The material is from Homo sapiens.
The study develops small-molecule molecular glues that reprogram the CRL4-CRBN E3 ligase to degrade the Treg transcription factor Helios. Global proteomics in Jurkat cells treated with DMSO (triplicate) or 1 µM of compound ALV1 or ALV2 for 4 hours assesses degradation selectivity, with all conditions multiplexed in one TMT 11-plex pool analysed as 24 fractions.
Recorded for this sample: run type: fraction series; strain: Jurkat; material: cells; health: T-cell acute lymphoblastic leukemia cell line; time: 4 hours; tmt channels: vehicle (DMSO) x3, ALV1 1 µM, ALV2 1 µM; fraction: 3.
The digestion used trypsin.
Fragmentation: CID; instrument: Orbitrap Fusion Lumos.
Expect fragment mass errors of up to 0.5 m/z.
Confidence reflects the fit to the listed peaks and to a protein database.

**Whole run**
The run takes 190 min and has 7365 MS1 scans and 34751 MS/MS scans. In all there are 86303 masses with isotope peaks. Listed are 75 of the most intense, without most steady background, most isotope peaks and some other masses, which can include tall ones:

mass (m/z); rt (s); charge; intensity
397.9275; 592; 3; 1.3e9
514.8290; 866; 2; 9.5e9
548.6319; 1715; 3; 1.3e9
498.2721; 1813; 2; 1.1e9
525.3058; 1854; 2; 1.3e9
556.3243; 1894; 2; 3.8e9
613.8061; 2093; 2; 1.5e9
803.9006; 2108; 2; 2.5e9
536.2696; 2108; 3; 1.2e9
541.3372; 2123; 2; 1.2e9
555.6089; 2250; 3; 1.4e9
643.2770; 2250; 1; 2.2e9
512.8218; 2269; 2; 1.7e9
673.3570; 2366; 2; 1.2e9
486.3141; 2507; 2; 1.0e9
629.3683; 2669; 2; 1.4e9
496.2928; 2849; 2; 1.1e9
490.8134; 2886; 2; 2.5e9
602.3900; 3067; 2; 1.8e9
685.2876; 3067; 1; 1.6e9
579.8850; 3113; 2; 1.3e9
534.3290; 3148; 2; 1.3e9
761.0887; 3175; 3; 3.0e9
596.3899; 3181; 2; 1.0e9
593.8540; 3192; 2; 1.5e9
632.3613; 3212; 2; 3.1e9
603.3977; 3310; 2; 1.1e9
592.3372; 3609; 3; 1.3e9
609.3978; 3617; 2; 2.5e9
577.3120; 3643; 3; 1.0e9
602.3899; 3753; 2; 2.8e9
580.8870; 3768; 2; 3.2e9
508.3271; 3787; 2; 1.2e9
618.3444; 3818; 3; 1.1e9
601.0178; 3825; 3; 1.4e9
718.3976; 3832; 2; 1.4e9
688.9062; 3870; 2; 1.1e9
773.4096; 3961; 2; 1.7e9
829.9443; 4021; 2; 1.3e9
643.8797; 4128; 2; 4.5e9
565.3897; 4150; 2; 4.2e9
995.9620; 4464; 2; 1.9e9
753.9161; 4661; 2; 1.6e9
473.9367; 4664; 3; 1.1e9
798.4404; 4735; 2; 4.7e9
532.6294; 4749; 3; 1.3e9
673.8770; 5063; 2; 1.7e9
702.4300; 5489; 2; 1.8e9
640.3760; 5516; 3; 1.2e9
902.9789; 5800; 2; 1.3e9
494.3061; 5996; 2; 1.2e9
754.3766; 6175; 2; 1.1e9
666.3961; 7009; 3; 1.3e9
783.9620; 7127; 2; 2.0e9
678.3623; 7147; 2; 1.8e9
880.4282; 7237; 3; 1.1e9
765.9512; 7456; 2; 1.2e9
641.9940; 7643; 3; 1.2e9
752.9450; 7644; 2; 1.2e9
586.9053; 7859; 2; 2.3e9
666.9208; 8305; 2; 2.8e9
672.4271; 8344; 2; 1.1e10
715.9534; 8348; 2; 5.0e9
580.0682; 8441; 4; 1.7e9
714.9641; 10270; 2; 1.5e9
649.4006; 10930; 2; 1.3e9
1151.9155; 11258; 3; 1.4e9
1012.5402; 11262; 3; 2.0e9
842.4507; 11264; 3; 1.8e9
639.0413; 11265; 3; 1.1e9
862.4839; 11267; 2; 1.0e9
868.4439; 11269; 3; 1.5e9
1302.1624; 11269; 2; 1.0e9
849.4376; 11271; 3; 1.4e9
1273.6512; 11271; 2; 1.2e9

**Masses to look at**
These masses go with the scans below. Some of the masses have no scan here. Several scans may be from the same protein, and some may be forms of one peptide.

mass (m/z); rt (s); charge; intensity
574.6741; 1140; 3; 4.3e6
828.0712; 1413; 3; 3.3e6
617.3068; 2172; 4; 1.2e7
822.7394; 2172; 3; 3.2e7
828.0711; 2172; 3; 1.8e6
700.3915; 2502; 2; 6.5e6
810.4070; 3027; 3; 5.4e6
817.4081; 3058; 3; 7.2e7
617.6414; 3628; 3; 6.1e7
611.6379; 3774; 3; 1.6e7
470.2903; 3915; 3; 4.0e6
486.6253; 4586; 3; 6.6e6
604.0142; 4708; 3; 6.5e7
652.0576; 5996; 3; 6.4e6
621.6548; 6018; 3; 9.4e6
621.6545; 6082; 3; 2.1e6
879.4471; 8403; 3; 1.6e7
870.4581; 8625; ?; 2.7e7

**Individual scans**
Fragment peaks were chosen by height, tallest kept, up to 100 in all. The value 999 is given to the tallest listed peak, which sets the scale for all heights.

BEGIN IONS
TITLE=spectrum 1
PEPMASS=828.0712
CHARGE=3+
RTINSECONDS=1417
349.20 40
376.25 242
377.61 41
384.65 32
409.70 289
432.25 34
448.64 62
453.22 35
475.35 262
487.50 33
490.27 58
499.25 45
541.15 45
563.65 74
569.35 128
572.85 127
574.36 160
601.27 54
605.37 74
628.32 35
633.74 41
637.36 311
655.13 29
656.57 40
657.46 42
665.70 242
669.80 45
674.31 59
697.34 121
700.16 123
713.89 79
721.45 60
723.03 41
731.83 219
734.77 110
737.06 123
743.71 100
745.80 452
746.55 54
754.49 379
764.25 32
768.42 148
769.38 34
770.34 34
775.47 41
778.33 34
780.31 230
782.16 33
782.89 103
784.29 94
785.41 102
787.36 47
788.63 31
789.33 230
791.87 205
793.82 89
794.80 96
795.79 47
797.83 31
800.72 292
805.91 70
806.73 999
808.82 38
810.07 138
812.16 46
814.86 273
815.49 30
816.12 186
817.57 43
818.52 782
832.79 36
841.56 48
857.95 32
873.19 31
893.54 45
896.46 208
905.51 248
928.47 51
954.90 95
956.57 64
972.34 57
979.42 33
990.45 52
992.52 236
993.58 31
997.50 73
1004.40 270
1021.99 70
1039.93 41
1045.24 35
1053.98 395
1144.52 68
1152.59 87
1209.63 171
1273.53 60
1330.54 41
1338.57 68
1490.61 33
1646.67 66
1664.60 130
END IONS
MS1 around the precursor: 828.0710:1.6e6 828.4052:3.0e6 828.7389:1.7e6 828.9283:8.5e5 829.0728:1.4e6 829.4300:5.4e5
Candidate sequences:
1) (tmt)-AMHQAQTM(ox)EGC(cam)SSPM(ox)VVK(tmt) (prob. 99%)
Ions assigned: 376.25 is y1, 475.35 is y2, 574.36 is y3, 721.45 is y4, 818.52 is y5, 409.70 is y5^2, 905.51 is y6, 992.52 is y7, 1152.59 is y8, 1209.63 is y9, 605.37 is y9^2, 1338.57 is y10, 669.80 is y10^2, 743.71 is y11^2, 793.82 is y12^2, 857.95 is y13^2, 893.54 is y14^2, 432.25 is b2, 569.35 is b3, 697.34 is b4, 349.20 is b4^2, 768.42 is b5, 896.46 is b6, 997.50 is b7, 499.25 is b7^2, 1144.52 is b8, 572.85 is b8^2, 1273.53 is b9, 637.36 is b9^2, 1330.54 is b10, 665.70 is b10^2, 1490.61 is b11, 745.80 is b11^2, 789.33 is b12^2, 1664.60 is b13, 832.79 is b13^2, 954.90 is b15^2, 1004.40 is b16^2, 1053.98 is b17^2, 737.06 is b11-18^2, 780.31 is b12-18^2, 1646.67 is b13-18, 769.38 is b5 iso1, 993.58 is y7 iso1

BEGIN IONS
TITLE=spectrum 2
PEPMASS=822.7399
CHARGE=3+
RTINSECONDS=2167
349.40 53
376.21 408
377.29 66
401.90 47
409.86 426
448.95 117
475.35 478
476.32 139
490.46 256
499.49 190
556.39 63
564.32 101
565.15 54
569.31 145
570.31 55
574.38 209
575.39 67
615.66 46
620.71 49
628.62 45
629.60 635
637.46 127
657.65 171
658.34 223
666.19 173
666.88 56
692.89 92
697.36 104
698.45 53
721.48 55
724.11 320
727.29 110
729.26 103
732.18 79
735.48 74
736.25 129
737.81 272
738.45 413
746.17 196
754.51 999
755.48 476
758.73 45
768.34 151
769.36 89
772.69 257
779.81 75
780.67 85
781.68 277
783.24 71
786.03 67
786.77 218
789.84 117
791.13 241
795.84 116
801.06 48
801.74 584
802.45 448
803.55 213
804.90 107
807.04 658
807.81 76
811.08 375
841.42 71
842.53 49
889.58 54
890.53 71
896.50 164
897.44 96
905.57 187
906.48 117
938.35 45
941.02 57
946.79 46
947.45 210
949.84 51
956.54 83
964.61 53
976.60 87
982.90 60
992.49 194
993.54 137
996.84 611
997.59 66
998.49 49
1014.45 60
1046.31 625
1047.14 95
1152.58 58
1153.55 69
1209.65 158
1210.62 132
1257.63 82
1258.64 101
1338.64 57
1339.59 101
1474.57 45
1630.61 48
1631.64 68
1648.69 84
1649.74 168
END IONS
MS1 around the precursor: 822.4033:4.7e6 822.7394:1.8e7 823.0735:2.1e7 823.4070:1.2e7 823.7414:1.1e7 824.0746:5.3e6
Compared with scan 1, this peptide measures about 15.99 Da lighter. The peaks in common include scan 1's y3, y4, y5^2, y6, y7, y8, y9 and y10. Moved by the same mass, divided by the ion's charge: scan 1's b9 to 1257.63, b9^2 to 629.60, b10^2 to 657.65, b11 to 1474.57, b11^2 to 737.81.
Candidate sequences:
1) (tmt)-AMHQAQTMEGC(cam)SSPM(ox)VVK(tmt) (prob. 99%)
Ions assigned: 376.21 is y1, 475.35 is y2, 574.38 is y3, 721.48 is y4, 409.86 is y5^2, 905.57 is y6, 992.49 is y7, 1152.58 is y8, 1209.65 is y9, 1338.64 is y10, 735.48 is y11^2, 786.03 is y12^2, 569.31 is b3, 697.36 is b4, 349.40 is b4^2, 768.34 is b5, 896.50 is b6, 448.95 is b6^2, 499.49 is b7^2, 1257.63 is b9, 629.60 is b9^2, 657.65 is b10^2, 1474.57 is b11, 737.81 is b11^2, 781.68 is b12^2, 1648.69 is b13, 946.79 is b15^2, 996.84 is b16^2, 1046.31 is b17^2, 556.39 is y3-18, 1630.61 is b13-18, 1631.64 is b13-17, 377.29 is y1 iso1, 476.32 is y2 iso1, 570.31 is b3 iso1, 575.39 is y3 iso1, 698.45 is b4 iso1, 769.36 is b5 iso1, 897.44 is b6 iso1, 906.48 is y6 iso1, 993.54 is y7 iso1, 1210.62 is y9 iso1

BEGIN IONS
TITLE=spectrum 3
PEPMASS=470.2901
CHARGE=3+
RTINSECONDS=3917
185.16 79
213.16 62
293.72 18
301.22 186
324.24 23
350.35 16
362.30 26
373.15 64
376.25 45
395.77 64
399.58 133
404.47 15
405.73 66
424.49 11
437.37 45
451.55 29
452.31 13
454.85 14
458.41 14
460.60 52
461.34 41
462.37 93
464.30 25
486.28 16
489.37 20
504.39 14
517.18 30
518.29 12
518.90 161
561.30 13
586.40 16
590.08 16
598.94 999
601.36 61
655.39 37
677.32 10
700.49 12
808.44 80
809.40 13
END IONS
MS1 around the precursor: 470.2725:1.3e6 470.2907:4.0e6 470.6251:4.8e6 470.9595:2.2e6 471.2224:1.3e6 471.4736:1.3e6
Candidate sequences:
1) VIC(cam)ILSHPIK(tmt) (prob. 99%)
Ions assigned: 376.25 is y1, 489.37 is y2, 362.30 is y4^2, 405.73 is y5^2, 462.37 is y6^2, 518.90 is y7^2, 598.94 is y8^2, 399.58 is y8^3, 655.39 is y9^2, 213.16 is b2, 373.15 is b3, 517.18 is b9^2, 185.16 is a2, 464.30 is precursor-18^3

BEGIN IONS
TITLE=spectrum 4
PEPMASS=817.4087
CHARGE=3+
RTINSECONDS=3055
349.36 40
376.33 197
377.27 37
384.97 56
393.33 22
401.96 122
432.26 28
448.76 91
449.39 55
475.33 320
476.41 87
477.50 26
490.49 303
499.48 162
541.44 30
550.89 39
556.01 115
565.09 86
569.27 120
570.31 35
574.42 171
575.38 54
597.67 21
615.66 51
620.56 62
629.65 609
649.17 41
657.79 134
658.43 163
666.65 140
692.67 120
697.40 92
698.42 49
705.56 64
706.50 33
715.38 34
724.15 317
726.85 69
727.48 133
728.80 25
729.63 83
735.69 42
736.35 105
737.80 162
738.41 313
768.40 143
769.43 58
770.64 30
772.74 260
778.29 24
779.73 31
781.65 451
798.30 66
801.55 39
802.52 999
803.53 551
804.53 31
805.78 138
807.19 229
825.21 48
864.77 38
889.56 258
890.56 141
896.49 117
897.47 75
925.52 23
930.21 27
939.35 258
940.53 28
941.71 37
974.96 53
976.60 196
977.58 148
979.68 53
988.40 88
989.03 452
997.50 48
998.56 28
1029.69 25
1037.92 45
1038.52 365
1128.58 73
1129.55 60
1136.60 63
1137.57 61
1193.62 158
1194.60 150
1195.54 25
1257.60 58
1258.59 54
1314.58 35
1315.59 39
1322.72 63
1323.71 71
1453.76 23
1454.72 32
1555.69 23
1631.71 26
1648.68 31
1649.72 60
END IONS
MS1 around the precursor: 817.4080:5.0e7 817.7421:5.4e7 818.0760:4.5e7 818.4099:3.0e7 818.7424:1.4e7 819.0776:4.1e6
Against scan 2, this peptide measures about 15.99 Da lighter. Recurring here: that scan's b9^2, b10^2, b11^2, b12^2, b13, y1, y2 and y3. Shifted by that mass, divided by the ion's charge: that scan's b16^2 to 988.40, b17^2 to 1037.92, y4 to 705.56, y5^2 to 401.96, y6 to 889.56.
Candidate sequences:
1) (tmt)-AMHQAQTMEGC(cam)SSPMVVK(tmt) (prob. 99%)
Ions assigned: 376.33 is y1, 475.33 is y2, 574.42 is y3, 705.56 is y4, 802.52 is y5, 401.96 is y5^2, 889.56 is y6, 976.60 is y7, 1136.60 is y8, 1193.62 is y9, 1322.72 is y10, 1453.76 is y11, 727.48 is y11^2, 941.71 is y15^2, 432.26 is b2, 569.27 is b3, 697.40 is b4, 768.40 is b5, 896.49 is b6, 448.76 is b6^2, 997.50 is b7, 499.48 is b7^2, 1128.58 is b8, 565.09 is b8^2, 1257.60 is b9, 629.65 is b9^2, 1314.58 is b10, 657.79 is b10^2, 737.80 is b11^2, 781.65 is b12^2, 1648.68 is b13, 939.35 is b15^2, 988.40 is b16^2, 1037.92 is b17^2, 1631.71 is b13-17, 377.27 is y1 iso1, 476.41 is y2 iso1, 570.31 is b3 iso1, 575.38 is y3 iso1, 698.42 is b4 iso1, 706.50 is y4 iso1, 769.43 is b5 iso1, 803.53 is y5 iso1, 890.56 is y6 iso1, 897.47 is b6 iso1, 977.58 is y7 iso1, 998.56 is b7 iso1, 1129.55 is b8 iso1, 1194.60 is y9 iso1, 1258.59 is b9 iso1

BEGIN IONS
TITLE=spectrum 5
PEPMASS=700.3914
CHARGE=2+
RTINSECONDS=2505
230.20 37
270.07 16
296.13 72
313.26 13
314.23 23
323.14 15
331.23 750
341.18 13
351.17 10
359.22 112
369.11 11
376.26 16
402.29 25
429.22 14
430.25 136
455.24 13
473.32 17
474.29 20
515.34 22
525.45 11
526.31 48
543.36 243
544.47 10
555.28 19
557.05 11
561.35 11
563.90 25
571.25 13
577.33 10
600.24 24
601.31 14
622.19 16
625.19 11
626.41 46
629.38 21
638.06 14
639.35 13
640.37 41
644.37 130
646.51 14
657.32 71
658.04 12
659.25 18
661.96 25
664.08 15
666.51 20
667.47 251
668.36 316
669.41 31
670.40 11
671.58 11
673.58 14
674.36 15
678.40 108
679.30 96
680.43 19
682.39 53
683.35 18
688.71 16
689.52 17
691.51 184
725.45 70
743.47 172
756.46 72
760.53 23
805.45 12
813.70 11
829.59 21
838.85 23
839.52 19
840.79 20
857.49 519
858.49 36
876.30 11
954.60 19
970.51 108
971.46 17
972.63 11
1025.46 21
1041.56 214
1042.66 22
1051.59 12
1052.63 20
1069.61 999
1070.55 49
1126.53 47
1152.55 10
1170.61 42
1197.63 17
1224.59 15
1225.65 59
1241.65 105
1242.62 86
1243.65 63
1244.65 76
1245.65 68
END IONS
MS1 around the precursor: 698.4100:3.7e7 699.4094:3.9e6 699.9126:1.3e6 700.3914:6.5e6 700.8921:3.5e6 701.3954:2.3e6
Candidate sequences:
1) (tmt)-EALTVNPDGVR (prob. 99%)
Ions assigned: 657.32 is y6, 756.46 is y7, 857.49 is y8, 970.51 is y9, 1041.56 is y10, 359.22 is b1, 430.25 is b2, 644.37 is b4, 743.47 is b5, 1069.61 is b8, 1126.53 is b9, 1225.65 is b10, 314.23 is y3-17, 640.37 is y6-17, 626.41 is b4-18, 725.45 is b5-18, 402.29 is a2, 515.34 is a3, 829.59 is a6, 331.23 is y3 or a1, 543.36 is b3 or y5, 691.51 is precursor-18^2, 858.49 is y8 iso1, 971.46 is y9 iso1, 1042.66 is y10 iso1, 1070.55 is b8 iso1

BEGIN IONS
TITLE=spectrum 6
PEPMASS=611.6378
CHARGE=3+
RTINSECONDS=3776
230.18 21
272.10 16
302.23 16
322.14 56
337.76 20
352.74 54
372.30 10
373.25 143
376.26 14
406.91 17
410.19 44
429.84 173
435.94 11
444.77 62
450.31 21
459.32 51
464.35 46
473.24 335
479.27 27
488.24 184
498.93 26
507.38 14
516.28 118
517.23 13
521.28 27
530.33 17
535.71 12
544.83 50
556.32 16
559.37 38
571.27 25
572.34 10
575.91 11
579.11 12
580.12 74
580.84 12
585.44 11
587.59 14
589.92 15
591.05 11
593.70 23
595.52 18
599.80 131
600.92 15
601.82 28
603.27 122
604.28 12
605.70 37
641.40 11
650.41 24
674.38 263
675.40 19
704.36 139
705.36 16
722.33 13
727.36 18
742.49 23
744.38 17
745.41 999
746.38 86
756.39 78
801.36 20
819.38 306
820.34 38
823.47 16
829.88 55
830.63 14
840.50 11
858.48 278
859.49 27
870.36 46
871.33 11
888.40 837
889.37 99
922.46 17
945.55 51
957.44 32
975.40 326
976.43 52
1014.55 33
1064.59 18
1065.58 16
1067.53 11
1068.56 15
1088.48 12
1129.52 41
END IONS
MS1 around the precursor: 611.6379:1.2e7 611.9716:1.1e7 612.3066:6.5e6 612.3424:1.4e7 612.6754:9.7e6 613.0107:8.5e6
Candidate sequences:
1) (tmt)-SLEDALSS(-h2o)DTSGHFR (prob. 80%)
2) (tmt)-SLEDALSSD(-h2o)TSGHFR (prob. 5%)
Localization is not certain.
Ions assigned (first sequence): 322.14 is y2, 459.32 is y3, 230.18 is y3^2, 516.28 is y4, 603.27 is y5, 704.36 is y6, 352.74 is y6^2, 819.38 is y7, 410.19 is y7^2, 888.40 is y8, 444.77 is y8^2, 975.40 is y9, 488.24 is y9^2, 544.83 is y10^2, 559.37 is b3, 674.38 is b4, 745.41 is b5, 373.25 is b5^2, 858.48 is b6, 429.84 is b6^2, 945.55 is b7, 473.24 is b7^2, 1014.55 is b8, 1129.52 is b9, 756.39 is b13^2, 829.88 is b14^2, 870.36 is y8-18, 957.44 is y9-18, 479.27 is y9-18^2, 571.27 is y11-18^2, 464.35 is b7-18^2, 498.93 is b8-18^2, 650.41 is b11-18^2, 517.23 is y4 iso1, 604.28 is y5 iso1, 675.40 is b4 iso1, 705.36 is y6 iso1, 746.38 is b5 iso1, 820.34 is y7 iso1, 859.49 is b6 iso1, 871.33 is y8-18 iso1, 889.37 is y8 iso1, 976.43 is y9 iso1

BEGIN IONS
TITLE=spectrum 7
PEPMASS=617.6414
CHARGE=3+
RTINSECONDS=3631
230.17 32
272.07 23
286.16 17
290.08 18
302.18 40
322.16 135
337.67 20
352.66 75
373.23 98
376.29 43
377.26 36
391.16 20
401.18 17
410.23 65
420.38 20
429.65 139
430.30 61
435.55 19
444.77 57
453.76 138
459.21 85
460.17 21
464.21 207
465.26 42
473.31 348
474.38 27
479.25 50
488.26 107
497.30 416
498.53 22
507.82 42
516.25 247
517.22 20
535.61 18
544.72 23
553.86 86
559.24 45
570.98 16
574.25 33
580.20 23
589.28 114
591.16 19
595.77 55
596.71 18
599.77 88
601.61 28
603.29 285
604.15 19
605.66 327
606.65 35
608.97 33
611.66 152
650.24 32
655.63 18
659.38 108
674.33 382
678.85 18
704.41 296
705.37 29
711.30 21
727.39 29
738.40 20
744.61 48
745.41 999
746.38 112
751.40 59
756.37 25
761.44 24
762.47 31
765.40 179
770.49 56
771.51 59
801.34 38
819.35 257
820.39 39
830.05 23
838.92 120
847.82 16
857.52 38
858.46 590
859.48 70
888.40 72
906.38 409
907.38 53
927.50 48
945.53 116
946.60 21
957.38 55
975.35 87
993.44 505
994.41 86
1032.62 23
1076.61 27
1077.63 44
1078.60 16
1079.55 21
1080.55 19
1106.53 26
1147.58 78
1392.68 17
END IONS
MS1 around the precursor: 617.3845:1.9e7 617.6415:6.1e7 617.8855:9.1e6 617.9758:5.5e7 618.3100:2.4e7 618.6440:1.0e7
Candidate sequences:
1) (tmt)-SLEDALSSDTSGHFR (prob. 99%)
Ions assigned: 322.16 is y2, 459.21 is y3, 230.17 is y3^2, 516.25 is y4, 603.29 is y5, 704.41 is y6, 352.66 is y6^2, 819.35 is y7, 410.23 is y7^2, 906.38 is y8, 453.76 is y8^2, 993.44 is y9, 497.30 is y9^2, 1106.53 is y10, 553.86 is y10^2, 589.28 is y11^2, 711.30 is y13^2, 430.30 is b2, 559.24 is b3, 674.33 is b4, 745.41 is b5, 373.23 is b5^2, 858.46 is b6, 945.53 is b7, 473.31 is b7^2, 1032.62 is b8, 1147.58 is b9, 574.25 is b9^2, 1392.68 is b12, 765.40 is b13^2, 838.92 is b14^2, 801.34 is y7-18, 888.40 is y8-18, 488.26 is y9-18^2, 727.39 is b5-18, 927.50 is b7-18, 464.21 is b7-18^2, 659.38 is b11-18^2, 611.66 is precursor-18^3, 460.17 is y3 iso1, 517.22 is y4 iso1, 604.15 is y5 iso1, 705.37 is y6 iso1, 746.38 is b5 iso1, 820.39 is y7 iso1, 859.48 is b6 iso1, 907.38 is y8 iso1, 946.60 is b7 iso1, 994.41 is y9 iso1

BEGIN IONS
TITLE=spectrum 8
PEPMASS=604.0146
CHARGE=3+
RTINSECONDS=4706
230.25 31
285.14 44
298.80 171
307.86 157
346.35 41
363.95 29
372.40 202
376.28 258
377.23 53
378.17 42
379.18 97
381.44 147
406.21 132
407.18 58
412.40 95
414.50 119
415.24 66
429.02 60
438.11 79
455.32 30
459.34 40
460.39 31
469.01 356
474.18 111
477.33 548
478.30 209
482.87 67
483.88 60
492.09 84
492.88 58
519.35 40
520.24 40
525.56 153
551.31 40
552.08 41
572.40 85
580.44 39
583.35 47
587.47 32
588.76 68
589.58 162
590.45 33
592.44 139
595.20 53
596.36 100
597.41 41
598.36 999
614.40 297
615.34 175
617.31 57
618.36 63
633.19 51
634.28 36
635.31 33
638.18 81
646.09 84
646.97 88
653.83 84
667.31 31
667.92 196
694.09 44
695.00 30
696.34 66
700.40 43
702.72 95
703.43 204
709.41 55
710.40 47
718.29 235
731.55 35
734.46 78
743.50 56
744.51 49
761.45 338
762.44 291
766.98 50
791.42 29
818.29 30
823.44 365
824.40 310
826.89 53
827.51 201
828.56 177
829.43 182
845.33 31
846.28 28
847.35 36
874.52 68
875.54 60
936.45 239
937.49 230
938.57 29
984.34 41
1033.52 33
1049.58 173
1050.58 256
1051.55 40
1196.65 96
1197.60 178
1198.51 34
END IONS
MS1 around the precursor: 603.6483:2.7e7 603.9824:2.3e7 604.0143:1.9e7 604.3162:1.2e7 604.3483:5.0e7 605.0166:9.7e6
Candidate sequences:
1) (tmt)-TGYSANIIFHTK(tmt) (prob. 99%)
Ions assigned: 376.28 is y1, 477.33 is y2, 614.40 is y3, 307.86 is y3^2, 761.45 is y4, 381.44 is y4^2, 874.52 is y5, 709.41 is b5, 823.44 is b6, 412.40 is b6^2, 936.45 is b7, 469.01 is b7^2, 1049.58 is b8, 525.56 is b8^2, 1196.65 is b9, 718.29 is b11^2, 459.34 is y2-18, 596.36 is y3-18, 598.36 is precursor-18^3, 377.23 is y1 iso1, 478.30 is y2 iso1

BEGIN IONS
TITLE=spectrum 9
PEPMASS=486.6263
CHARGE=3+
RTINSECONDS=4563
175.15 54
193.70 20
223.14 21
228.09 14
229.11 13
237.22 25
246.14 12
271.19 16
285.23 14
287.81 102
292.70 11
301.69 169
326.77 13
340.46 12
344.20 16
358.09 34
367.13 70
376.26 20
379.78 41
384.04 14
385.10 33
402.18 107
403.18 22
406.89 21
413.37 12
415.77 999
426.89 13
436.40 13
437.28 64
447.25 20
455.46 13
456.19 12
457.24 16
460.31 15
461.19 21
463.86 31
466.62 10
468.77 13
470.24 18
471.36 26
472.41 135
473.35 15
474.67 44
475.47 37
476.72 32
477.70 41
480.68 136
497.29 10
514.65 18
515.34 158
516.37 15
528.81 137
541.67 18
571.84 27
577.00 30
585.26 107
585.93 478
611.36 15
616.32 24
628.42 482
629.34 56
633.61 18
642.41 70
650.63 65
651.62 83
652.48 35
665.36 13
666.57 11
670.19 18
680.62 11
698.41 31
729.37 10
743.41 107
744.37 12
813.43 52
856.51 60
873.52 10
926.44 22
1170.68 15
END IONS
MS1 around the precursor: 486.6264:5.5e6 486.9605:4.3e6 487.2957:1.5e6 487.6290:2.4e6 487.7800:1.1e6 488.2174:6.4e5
Candidate sequences:
1) (tmt)-RSEIDLLNIR (prob. 99%)
Ions assigned: 175.15 is y1, 402.18 is y3, 515.34 is y4, 628.42 is y5, 743.41 is y6, 856.51 is y7, 237.22 is b2^2, 301.69 is b3^2, 415.77 is b5^2, 472.41 is b6^2, 528.81 is b7^2, 1170.68 is b8, 585.93 is b8^2, 642.41 is b9^2, 585.26 is b3-17, 698.41 is b4-17, 813.43 is b5-17, 406.89 is b5-18^2, 577.00 is b8-18^2, 480.68 is precursor-18^3, 403.18 is y3 iso1, 516.37 is y4 iso1, 629.34 is y5 iso1, 744.37 is y6 iso1

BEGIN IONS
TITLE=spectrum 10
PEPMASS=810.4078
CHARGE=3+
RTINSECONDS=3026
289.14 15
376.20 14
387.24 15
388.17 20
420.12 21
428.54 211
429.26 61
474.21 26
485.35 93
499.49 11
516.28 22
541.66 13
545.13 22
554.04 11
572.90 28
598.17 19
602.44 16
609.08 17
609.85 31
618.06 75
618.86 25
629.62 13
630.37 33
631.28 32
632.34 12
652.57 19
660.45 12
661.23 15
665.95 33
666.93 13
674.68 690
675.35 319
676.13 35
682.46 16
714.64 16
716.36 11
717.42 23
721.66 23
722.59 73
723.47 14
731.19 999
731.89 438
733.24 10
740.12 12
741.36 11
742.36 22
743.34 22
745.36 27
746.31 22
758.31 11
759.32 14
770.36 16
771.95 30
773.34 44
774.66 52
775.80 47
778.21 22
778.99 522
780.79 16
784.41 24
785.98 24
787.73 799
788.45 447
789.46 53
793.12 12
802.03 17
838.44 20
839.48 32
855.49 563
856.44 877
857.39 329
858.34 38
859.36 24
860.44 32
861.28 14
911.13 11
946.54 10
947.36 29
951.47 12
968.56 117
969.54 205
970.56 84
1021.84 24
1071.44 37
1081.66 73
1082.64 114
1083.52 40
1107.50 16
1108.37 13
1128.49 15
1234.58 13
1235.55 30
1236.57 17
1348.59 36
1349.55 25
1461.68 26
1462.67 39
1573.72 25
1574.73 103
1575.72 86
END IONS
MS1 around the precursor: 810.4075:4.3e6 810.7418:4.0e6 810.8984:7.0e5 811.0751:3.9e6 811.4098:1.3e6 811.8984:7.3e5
Candidate sequences:
1) (tmt)-N(deam)TNDANSC(cam)QIIIPQNQVNR (prob. 60%)
2) (tmt)-NTN(deam)DANSC(cam)QIIIPQNQVNR (prob. 40%)
Localization is not certain.
Ions assigned (first sequence): 516.28 is y4, 630.37 is y5, 855.49 is y7, 428.54 is y7^2, 968.56 is y8, 1081.66 is y9, 675.35 is b4, 860.44 is b6, 947.36 is b7, 1235.55 is b9, 1348.59 is b10, 674.68 is b10^2, 1461.68 is b11, 731.19 is b11^2, 1574.73 is b12, 787.73 is b12^2, 429.26 is b2-17, 665.95 is b10-18^2, 778.99 is b12-18^2, 861.28 is b6 iso1, 1236.57 is b9 iso1, 1349.55 is b10 iso1, 1575.72 is b12 iso1

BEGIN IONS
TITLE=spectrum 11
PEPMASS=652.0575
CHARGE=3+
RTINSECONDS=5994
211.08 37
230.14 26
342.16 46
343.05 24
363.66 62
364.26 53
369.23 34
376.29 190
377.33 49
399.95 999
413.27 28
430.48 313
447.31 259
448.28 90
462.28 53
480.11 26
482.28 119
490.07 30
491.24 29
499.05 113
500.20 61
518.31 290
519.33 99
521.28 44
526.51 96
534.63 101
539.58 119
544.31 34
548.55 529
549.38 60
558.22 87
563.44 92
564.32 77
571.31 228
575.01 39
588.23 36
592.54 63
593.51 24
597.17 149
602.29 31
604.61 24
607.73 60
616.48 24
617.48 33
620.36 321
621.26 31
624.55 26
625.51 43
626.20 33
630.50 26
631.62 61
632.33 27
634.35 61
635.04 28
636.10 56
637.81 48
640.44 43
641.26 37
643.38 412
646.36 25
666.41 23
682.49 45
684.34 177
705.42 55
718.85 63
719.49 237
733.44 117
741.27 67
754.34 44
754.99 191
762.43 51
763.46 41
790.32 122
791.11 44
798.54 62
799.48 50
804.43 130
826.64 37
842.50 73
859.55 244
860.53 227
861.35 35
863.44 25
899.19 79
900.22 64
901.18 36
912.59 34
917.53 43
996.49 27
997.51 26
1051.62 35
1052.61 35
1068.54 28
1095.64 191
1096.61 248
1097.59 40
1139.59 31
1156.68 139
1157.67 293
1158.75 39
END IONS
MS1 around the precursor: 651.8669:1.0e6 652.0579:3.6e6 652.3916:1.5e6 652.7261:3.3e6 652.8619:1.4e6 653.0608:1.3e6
Candidate sequences:
1) (tmt)-LRPSDPTVPLMAAK(tmt) (prob. 99%)
Ions assigned: 376.29 is y1, 447.31 is y2, 518.31 is y3, 762.43 is y5, 859.55 is y6, 430.48 is y6^2, 1156.68 is y9, 798.54 is b5, 399.95 is b5^2, 996.49 is b7, 499.05 is b7^2, 1095.64 is b8, 548.55 is b8^2, 597.17 is b9^2, 790.32 is b13^2, 632.33 is y4-17, 842.50 is y6-17, 482.28 is b2-17, 666.41 is b4-17, 377.33 is y1 iso1, 519.33 is y3 iso1

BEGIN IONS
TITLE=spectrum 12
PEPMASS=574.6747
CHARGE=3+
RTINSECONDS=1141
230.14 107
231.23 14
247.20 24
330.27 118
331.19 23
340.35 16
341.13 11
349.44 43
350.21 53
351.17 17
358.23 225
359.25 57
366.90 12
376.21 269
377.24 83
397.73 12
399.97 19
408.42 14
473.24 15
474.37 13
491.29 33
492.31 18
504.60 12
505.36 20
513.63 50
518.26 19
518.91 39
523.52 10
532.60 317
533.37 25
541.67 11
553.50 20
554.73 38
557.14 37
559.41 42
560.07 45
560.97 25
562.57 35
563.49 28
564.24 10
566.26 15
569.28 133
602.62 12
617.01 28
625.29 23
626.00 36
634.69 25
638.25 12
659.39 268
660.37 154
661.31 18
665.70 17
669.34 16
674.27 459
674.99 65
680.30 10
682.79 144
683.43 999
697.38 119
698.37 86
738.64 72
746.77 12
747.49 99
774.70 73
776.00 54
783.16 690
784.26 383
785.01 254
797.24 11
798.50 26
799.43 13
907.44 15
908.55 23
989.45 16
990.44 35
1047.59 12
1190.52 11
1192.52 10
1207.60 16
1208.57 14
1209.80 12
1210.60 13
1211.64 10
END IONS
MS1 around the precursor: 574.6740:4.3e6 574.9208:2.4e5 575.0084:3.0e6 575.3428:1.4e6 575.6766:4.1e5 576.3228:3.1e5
Candidate sequences:
1) (tmt)-QPNQPLRPADK(tmt) (prob. 99%)
Ions assigned: 376.21 is y1, 491.29 is y2, 659.39 is y4, 682.79 is y10^2, 358.23 is b1, 569.28 is b3, 697.38 is b4, 532.60 is b7^2, 674.27 is b10^2, 798.50 is y5-17, 330.27 is a1 or y4^2, 377.24 is y1 iso1, 799.43 is y5-17 iso1

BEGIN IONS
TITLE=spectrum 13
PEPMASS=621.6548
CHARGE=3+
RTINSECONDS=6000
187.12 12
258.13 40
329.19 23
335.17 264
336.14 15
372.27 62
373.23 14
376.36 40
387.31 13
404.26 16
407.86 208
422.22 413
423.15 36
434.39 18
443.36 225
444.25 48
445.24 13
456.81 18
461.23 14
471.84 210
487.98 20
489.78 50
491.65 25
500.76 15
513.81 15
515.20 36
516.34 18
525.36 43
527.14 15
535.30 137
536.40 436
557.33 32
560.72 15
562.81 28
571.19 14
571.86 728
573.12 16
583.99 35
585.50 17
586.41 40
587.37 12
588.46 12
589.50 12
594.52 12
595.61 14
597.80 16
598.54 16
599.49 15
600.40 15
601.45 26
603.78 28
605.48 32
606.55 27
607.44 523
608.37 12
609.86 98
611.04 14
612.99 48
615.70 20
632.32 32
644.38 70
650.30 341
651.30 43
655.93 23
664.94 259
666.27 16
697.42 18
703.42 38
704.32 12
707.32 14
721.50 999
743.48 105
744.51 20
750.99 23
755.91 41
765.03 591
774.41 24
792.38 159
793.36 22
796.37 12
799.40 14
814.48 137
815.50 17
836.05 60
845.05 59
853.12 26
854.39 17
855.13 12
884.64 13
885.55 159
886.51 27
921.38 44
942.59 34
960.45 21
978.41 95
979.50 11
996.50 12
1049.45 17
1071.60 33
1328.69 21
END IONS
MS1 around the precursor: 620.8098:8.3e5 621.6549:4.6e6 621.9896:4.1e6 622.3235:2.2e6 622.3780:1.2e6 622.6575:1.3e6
Candidate sequences:
1) (tmt)-ATLEVAAGEAADLSC(cam)R (prob. 99%)
Ions assigned: 335.17 is y2, 422.22 is y3, 535.30 is y4, 650.30 is y5, 792.38 is y7, 921.38 is y8, 978.41 is y9, 489.78 is y9^2, 525.36 is y10^2, 644.38 is b4, 743.48 is b5, 814.48 is b6, 407.86 is b6^2, 885.55 is b7, 443.36 is b7^2, 942.59 is b8, 471.84 is b8^2, 1071.60 is b9, 536.40 is b9^2, 571.86 is b10^2, 607.44 is b11^2, 1328.69 is b12, 664.94 is b12^2, 765.03 is b14^2, 845.05 is b15^2, 632.32 is y5-18, 703.42 is y6-18, 774.41 is y7-18, 960.45 is y9-18, 601.45 is y12-18^2, 562.81 is b10-18^2, 655.93 is b12-18^2, 755.91 is b14-18^2, 836.05 is b15-18^2, 721.50 is b13^2 or y6, 423.15 is y3 iso1, 651.30 is y5 iso1, 704.32 is y6-18 iso1, 744.51 is b5 iso1, 793.36 is y7 iso1, 815.50 is b6 iso1, 886.51 is b7 iso1, 979.50 is y9 iso1

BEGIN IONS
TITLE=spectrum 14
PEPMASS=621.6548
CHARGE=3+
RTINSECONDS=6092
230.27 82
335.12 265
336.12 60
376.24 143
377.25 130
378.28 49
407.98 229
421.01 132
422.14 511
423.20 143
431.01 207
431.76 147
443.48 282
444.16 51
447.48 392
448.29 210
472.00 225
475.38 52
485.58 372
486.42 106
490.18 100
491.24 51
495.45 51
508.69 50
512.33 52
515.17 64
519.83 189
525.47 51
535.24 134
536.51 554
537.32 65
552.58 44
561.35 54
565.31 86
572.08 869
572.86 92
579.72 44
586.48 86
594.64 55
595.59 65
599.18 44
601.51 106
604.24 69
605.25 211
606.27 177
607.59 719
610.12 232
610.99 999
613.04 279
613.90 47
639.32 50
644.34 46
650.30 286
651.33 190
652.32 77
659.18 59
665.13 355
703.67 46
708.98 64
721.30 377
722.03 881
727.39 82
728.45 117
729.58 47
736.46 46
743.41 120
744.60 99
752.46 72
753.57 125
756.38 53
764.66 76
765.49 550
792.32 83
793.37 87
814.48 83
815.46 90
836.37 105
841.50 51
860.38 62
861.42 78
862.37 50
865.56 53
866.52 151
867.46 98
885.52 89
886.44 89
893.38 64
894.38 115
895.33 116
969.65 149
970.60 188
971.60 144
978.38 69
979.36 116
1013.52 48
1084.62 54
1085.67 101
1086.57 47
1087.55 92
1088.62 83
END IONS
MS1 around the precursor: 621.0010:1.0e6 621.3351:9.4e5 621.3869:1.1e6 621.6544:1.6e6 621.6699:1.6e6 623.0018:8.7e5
Same precursor as scan 13, but 2 min later. Shared peaks include scan 13's y2, y3, y4, y5, y7, y9, y9^2 and y10^2.
Candidate sequences:
1) (tmt)-ATLEVAAGEAADLSC(cam)R (prob. 99%)
Ions assigned: 335.12 is y2, 422.14 is y3, 535.24 is y4, 650.30 is y5, 721.30 is y6, 792.32 is y7, 978.38 is y9, 490.18 is y9^2, 525.47 is y10^2, 610.12 is y12^2, 515.17 is b3, 644.34 is b4, 743.41 is b5, 814.48 is b6, 885.52 is b7, 472.00 is b8^2, 536.51 is b9^2, 572.08 is b10^2, 607.59 is b11^2, 665.13 is b12^2, 423.20 is y3 iso1

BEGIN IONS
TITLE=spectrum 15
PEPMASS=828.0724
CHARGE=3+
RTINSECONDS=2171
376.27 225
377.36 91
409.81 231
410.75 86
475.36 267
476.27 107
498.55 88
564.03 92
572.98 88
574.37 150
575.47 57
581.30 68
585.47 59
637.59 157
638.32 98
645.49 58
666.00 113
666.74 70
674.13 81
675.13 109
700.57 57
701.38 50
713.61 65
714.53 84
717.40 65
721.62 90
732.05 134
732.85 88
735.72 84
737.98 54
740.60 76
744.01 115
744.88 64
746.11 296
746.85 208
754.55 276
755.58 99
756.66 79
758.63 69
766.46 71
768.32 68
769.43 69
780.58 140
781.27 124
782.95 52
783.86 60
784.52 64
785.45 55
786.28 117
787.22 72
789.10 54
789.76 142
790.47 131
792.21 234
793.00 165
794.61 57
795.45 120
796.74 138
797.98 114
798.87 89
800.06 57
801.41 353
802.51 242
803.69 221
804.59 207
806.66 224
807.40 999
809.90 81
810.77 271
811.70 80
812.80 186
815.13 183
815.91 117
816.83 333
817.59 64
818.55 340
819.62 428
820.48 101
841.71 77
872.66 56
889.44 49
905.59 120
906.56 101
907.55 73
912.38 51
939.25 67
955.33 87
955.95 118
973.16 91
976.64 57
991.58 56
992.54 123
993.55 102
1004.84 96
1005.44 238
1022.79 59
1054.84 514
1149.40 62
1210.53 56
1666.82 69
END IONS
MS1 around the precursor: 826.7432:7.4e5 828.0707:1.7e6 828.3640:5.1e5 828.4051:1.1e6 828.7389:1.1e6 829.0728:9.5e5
Same precursor as scan 1, but 13 min later. A modification may sit on another residue here, which would move the fragments between the two sites. The peaks in common include scan 1's y1, y2, y3, y4, y5, y5^2, y6 and y7.
Candidate sequences:
1) (tmt)-AM(ox)HQAQTMEGC(cam)SSPM(ox)VVK(tmt) (prob. 90%)
2) (tmt)-AMHQAQTM(ox)EGC(cam)SSPM(ox)VVK(tmt) (prob. 10%)
Localization is not certain.
Ions assigned (first sequence): 376.27 is y1, 475.36 is y2, 574.37 is y3, 721.62 is y4, 818.55 is y5, 409.81 is y5^2, 905.59 is y6, 992.54 is y7, 735.72 is y11^2, 786.28 is y12^2, 585.47 is b3, 784.52 is b5, 912.38 is b6, 572.98 is b8^2, 637.59 is b9^2, 666.00 is b10^2, 746.11 is b11^2, 789.76 is b12^2, 955.33 is b15^2, 1004.84 is b16^2, 801.41 is y5-17, 766.46 is b5-18, 780.58 is b12-18^2, 476.27 is y2 iso1, 575.47 is y3 iso1

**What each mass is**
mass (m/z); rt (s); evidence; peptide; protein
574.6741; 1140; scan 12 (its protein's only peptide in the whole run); (tmt)-QPNQPLRPADK(tmt); RBM6 (rests on one peptide)
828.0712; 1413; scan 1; (tmt)-AMHQAQTM(ox)EGC(cam)SSPM(ox)VVK(tmt); CELF1
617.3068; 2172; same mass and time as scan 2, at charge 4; (tmt)-AMHQAQTMEGC(cam)SSPM(ox)VVK(tmt); CELF1
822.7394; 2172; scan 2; (tmt)-AMHQAQTMEGC(cam)SSPM(ox)VVK(tmt); CELF1
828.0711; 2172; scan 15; (tmt)-AM(ox)HQAQTMEGC(cam)SSPM(ox)VVK(tmt) (site uncertain); CELF1
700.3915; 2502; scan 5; (tmt)-EALTVNPDGVR; TTC7A
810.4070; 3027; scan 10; (tmt)-N(deam)TNDANSC(cam)QIIIPQNQVNR (site uncertain); GDI2 (or a close relative)
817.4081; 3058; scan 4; (tmt)-AMHQAQTMEGC(cam)SSPMVVK(tmt); CELF1
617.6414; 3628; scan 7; (tmt)-SLEDALSSDTSGHFR; ANXA6
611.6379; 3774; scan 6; (tmt)-SLEDALSS(-h2o)DTSGHFR (site uncertain); ANXA6
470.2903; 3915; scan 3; VIC(cam)ILSHPIK(tmt); GDI2
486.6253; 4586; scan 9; (tmt)-RSEIDLLNIR; ANXA6
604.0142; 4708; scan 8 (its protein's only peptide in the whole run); (tmt)-TGYSANIIFHTK(tmt); OSBPL9 (rests on one peptide)
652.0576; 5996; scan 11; (tmt)-LRPSDPTVPLMAAK(tmt); TTC7A
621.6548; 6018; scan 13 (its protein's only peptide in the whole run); (tmt)-ATLEVAAGEAADLSC(cam)R; CD1A (rests on one peptide)
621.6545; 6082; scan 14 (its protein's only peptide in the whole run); (tmt)-ATLEVAAGEAADLSC(cam)R; CD1A (rests on one peptide)
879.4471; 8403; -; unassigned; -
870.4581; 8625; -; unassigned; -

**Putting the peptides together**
- Scans 3 and 10: 2 peptides of Rab GDP dissociation inhibitor beta (GDI2, P50395). These scans cover residues 300-328 of its 445 residues. 1 of the peptides could also come from a close relative.
- Scans 5 and 11: 2 peptides of Tetratricopeptide repeat protein 7A (TTC7A, Q9ULT0). These scans cover residues 443-456 and 770-780 of its 858 residues.
- Scans 6, 7 and 9: 2 peptides of Annexin A6 (ANXA6, P08133). These scans cover residues 484-498 and 629-638 of its 673 residues.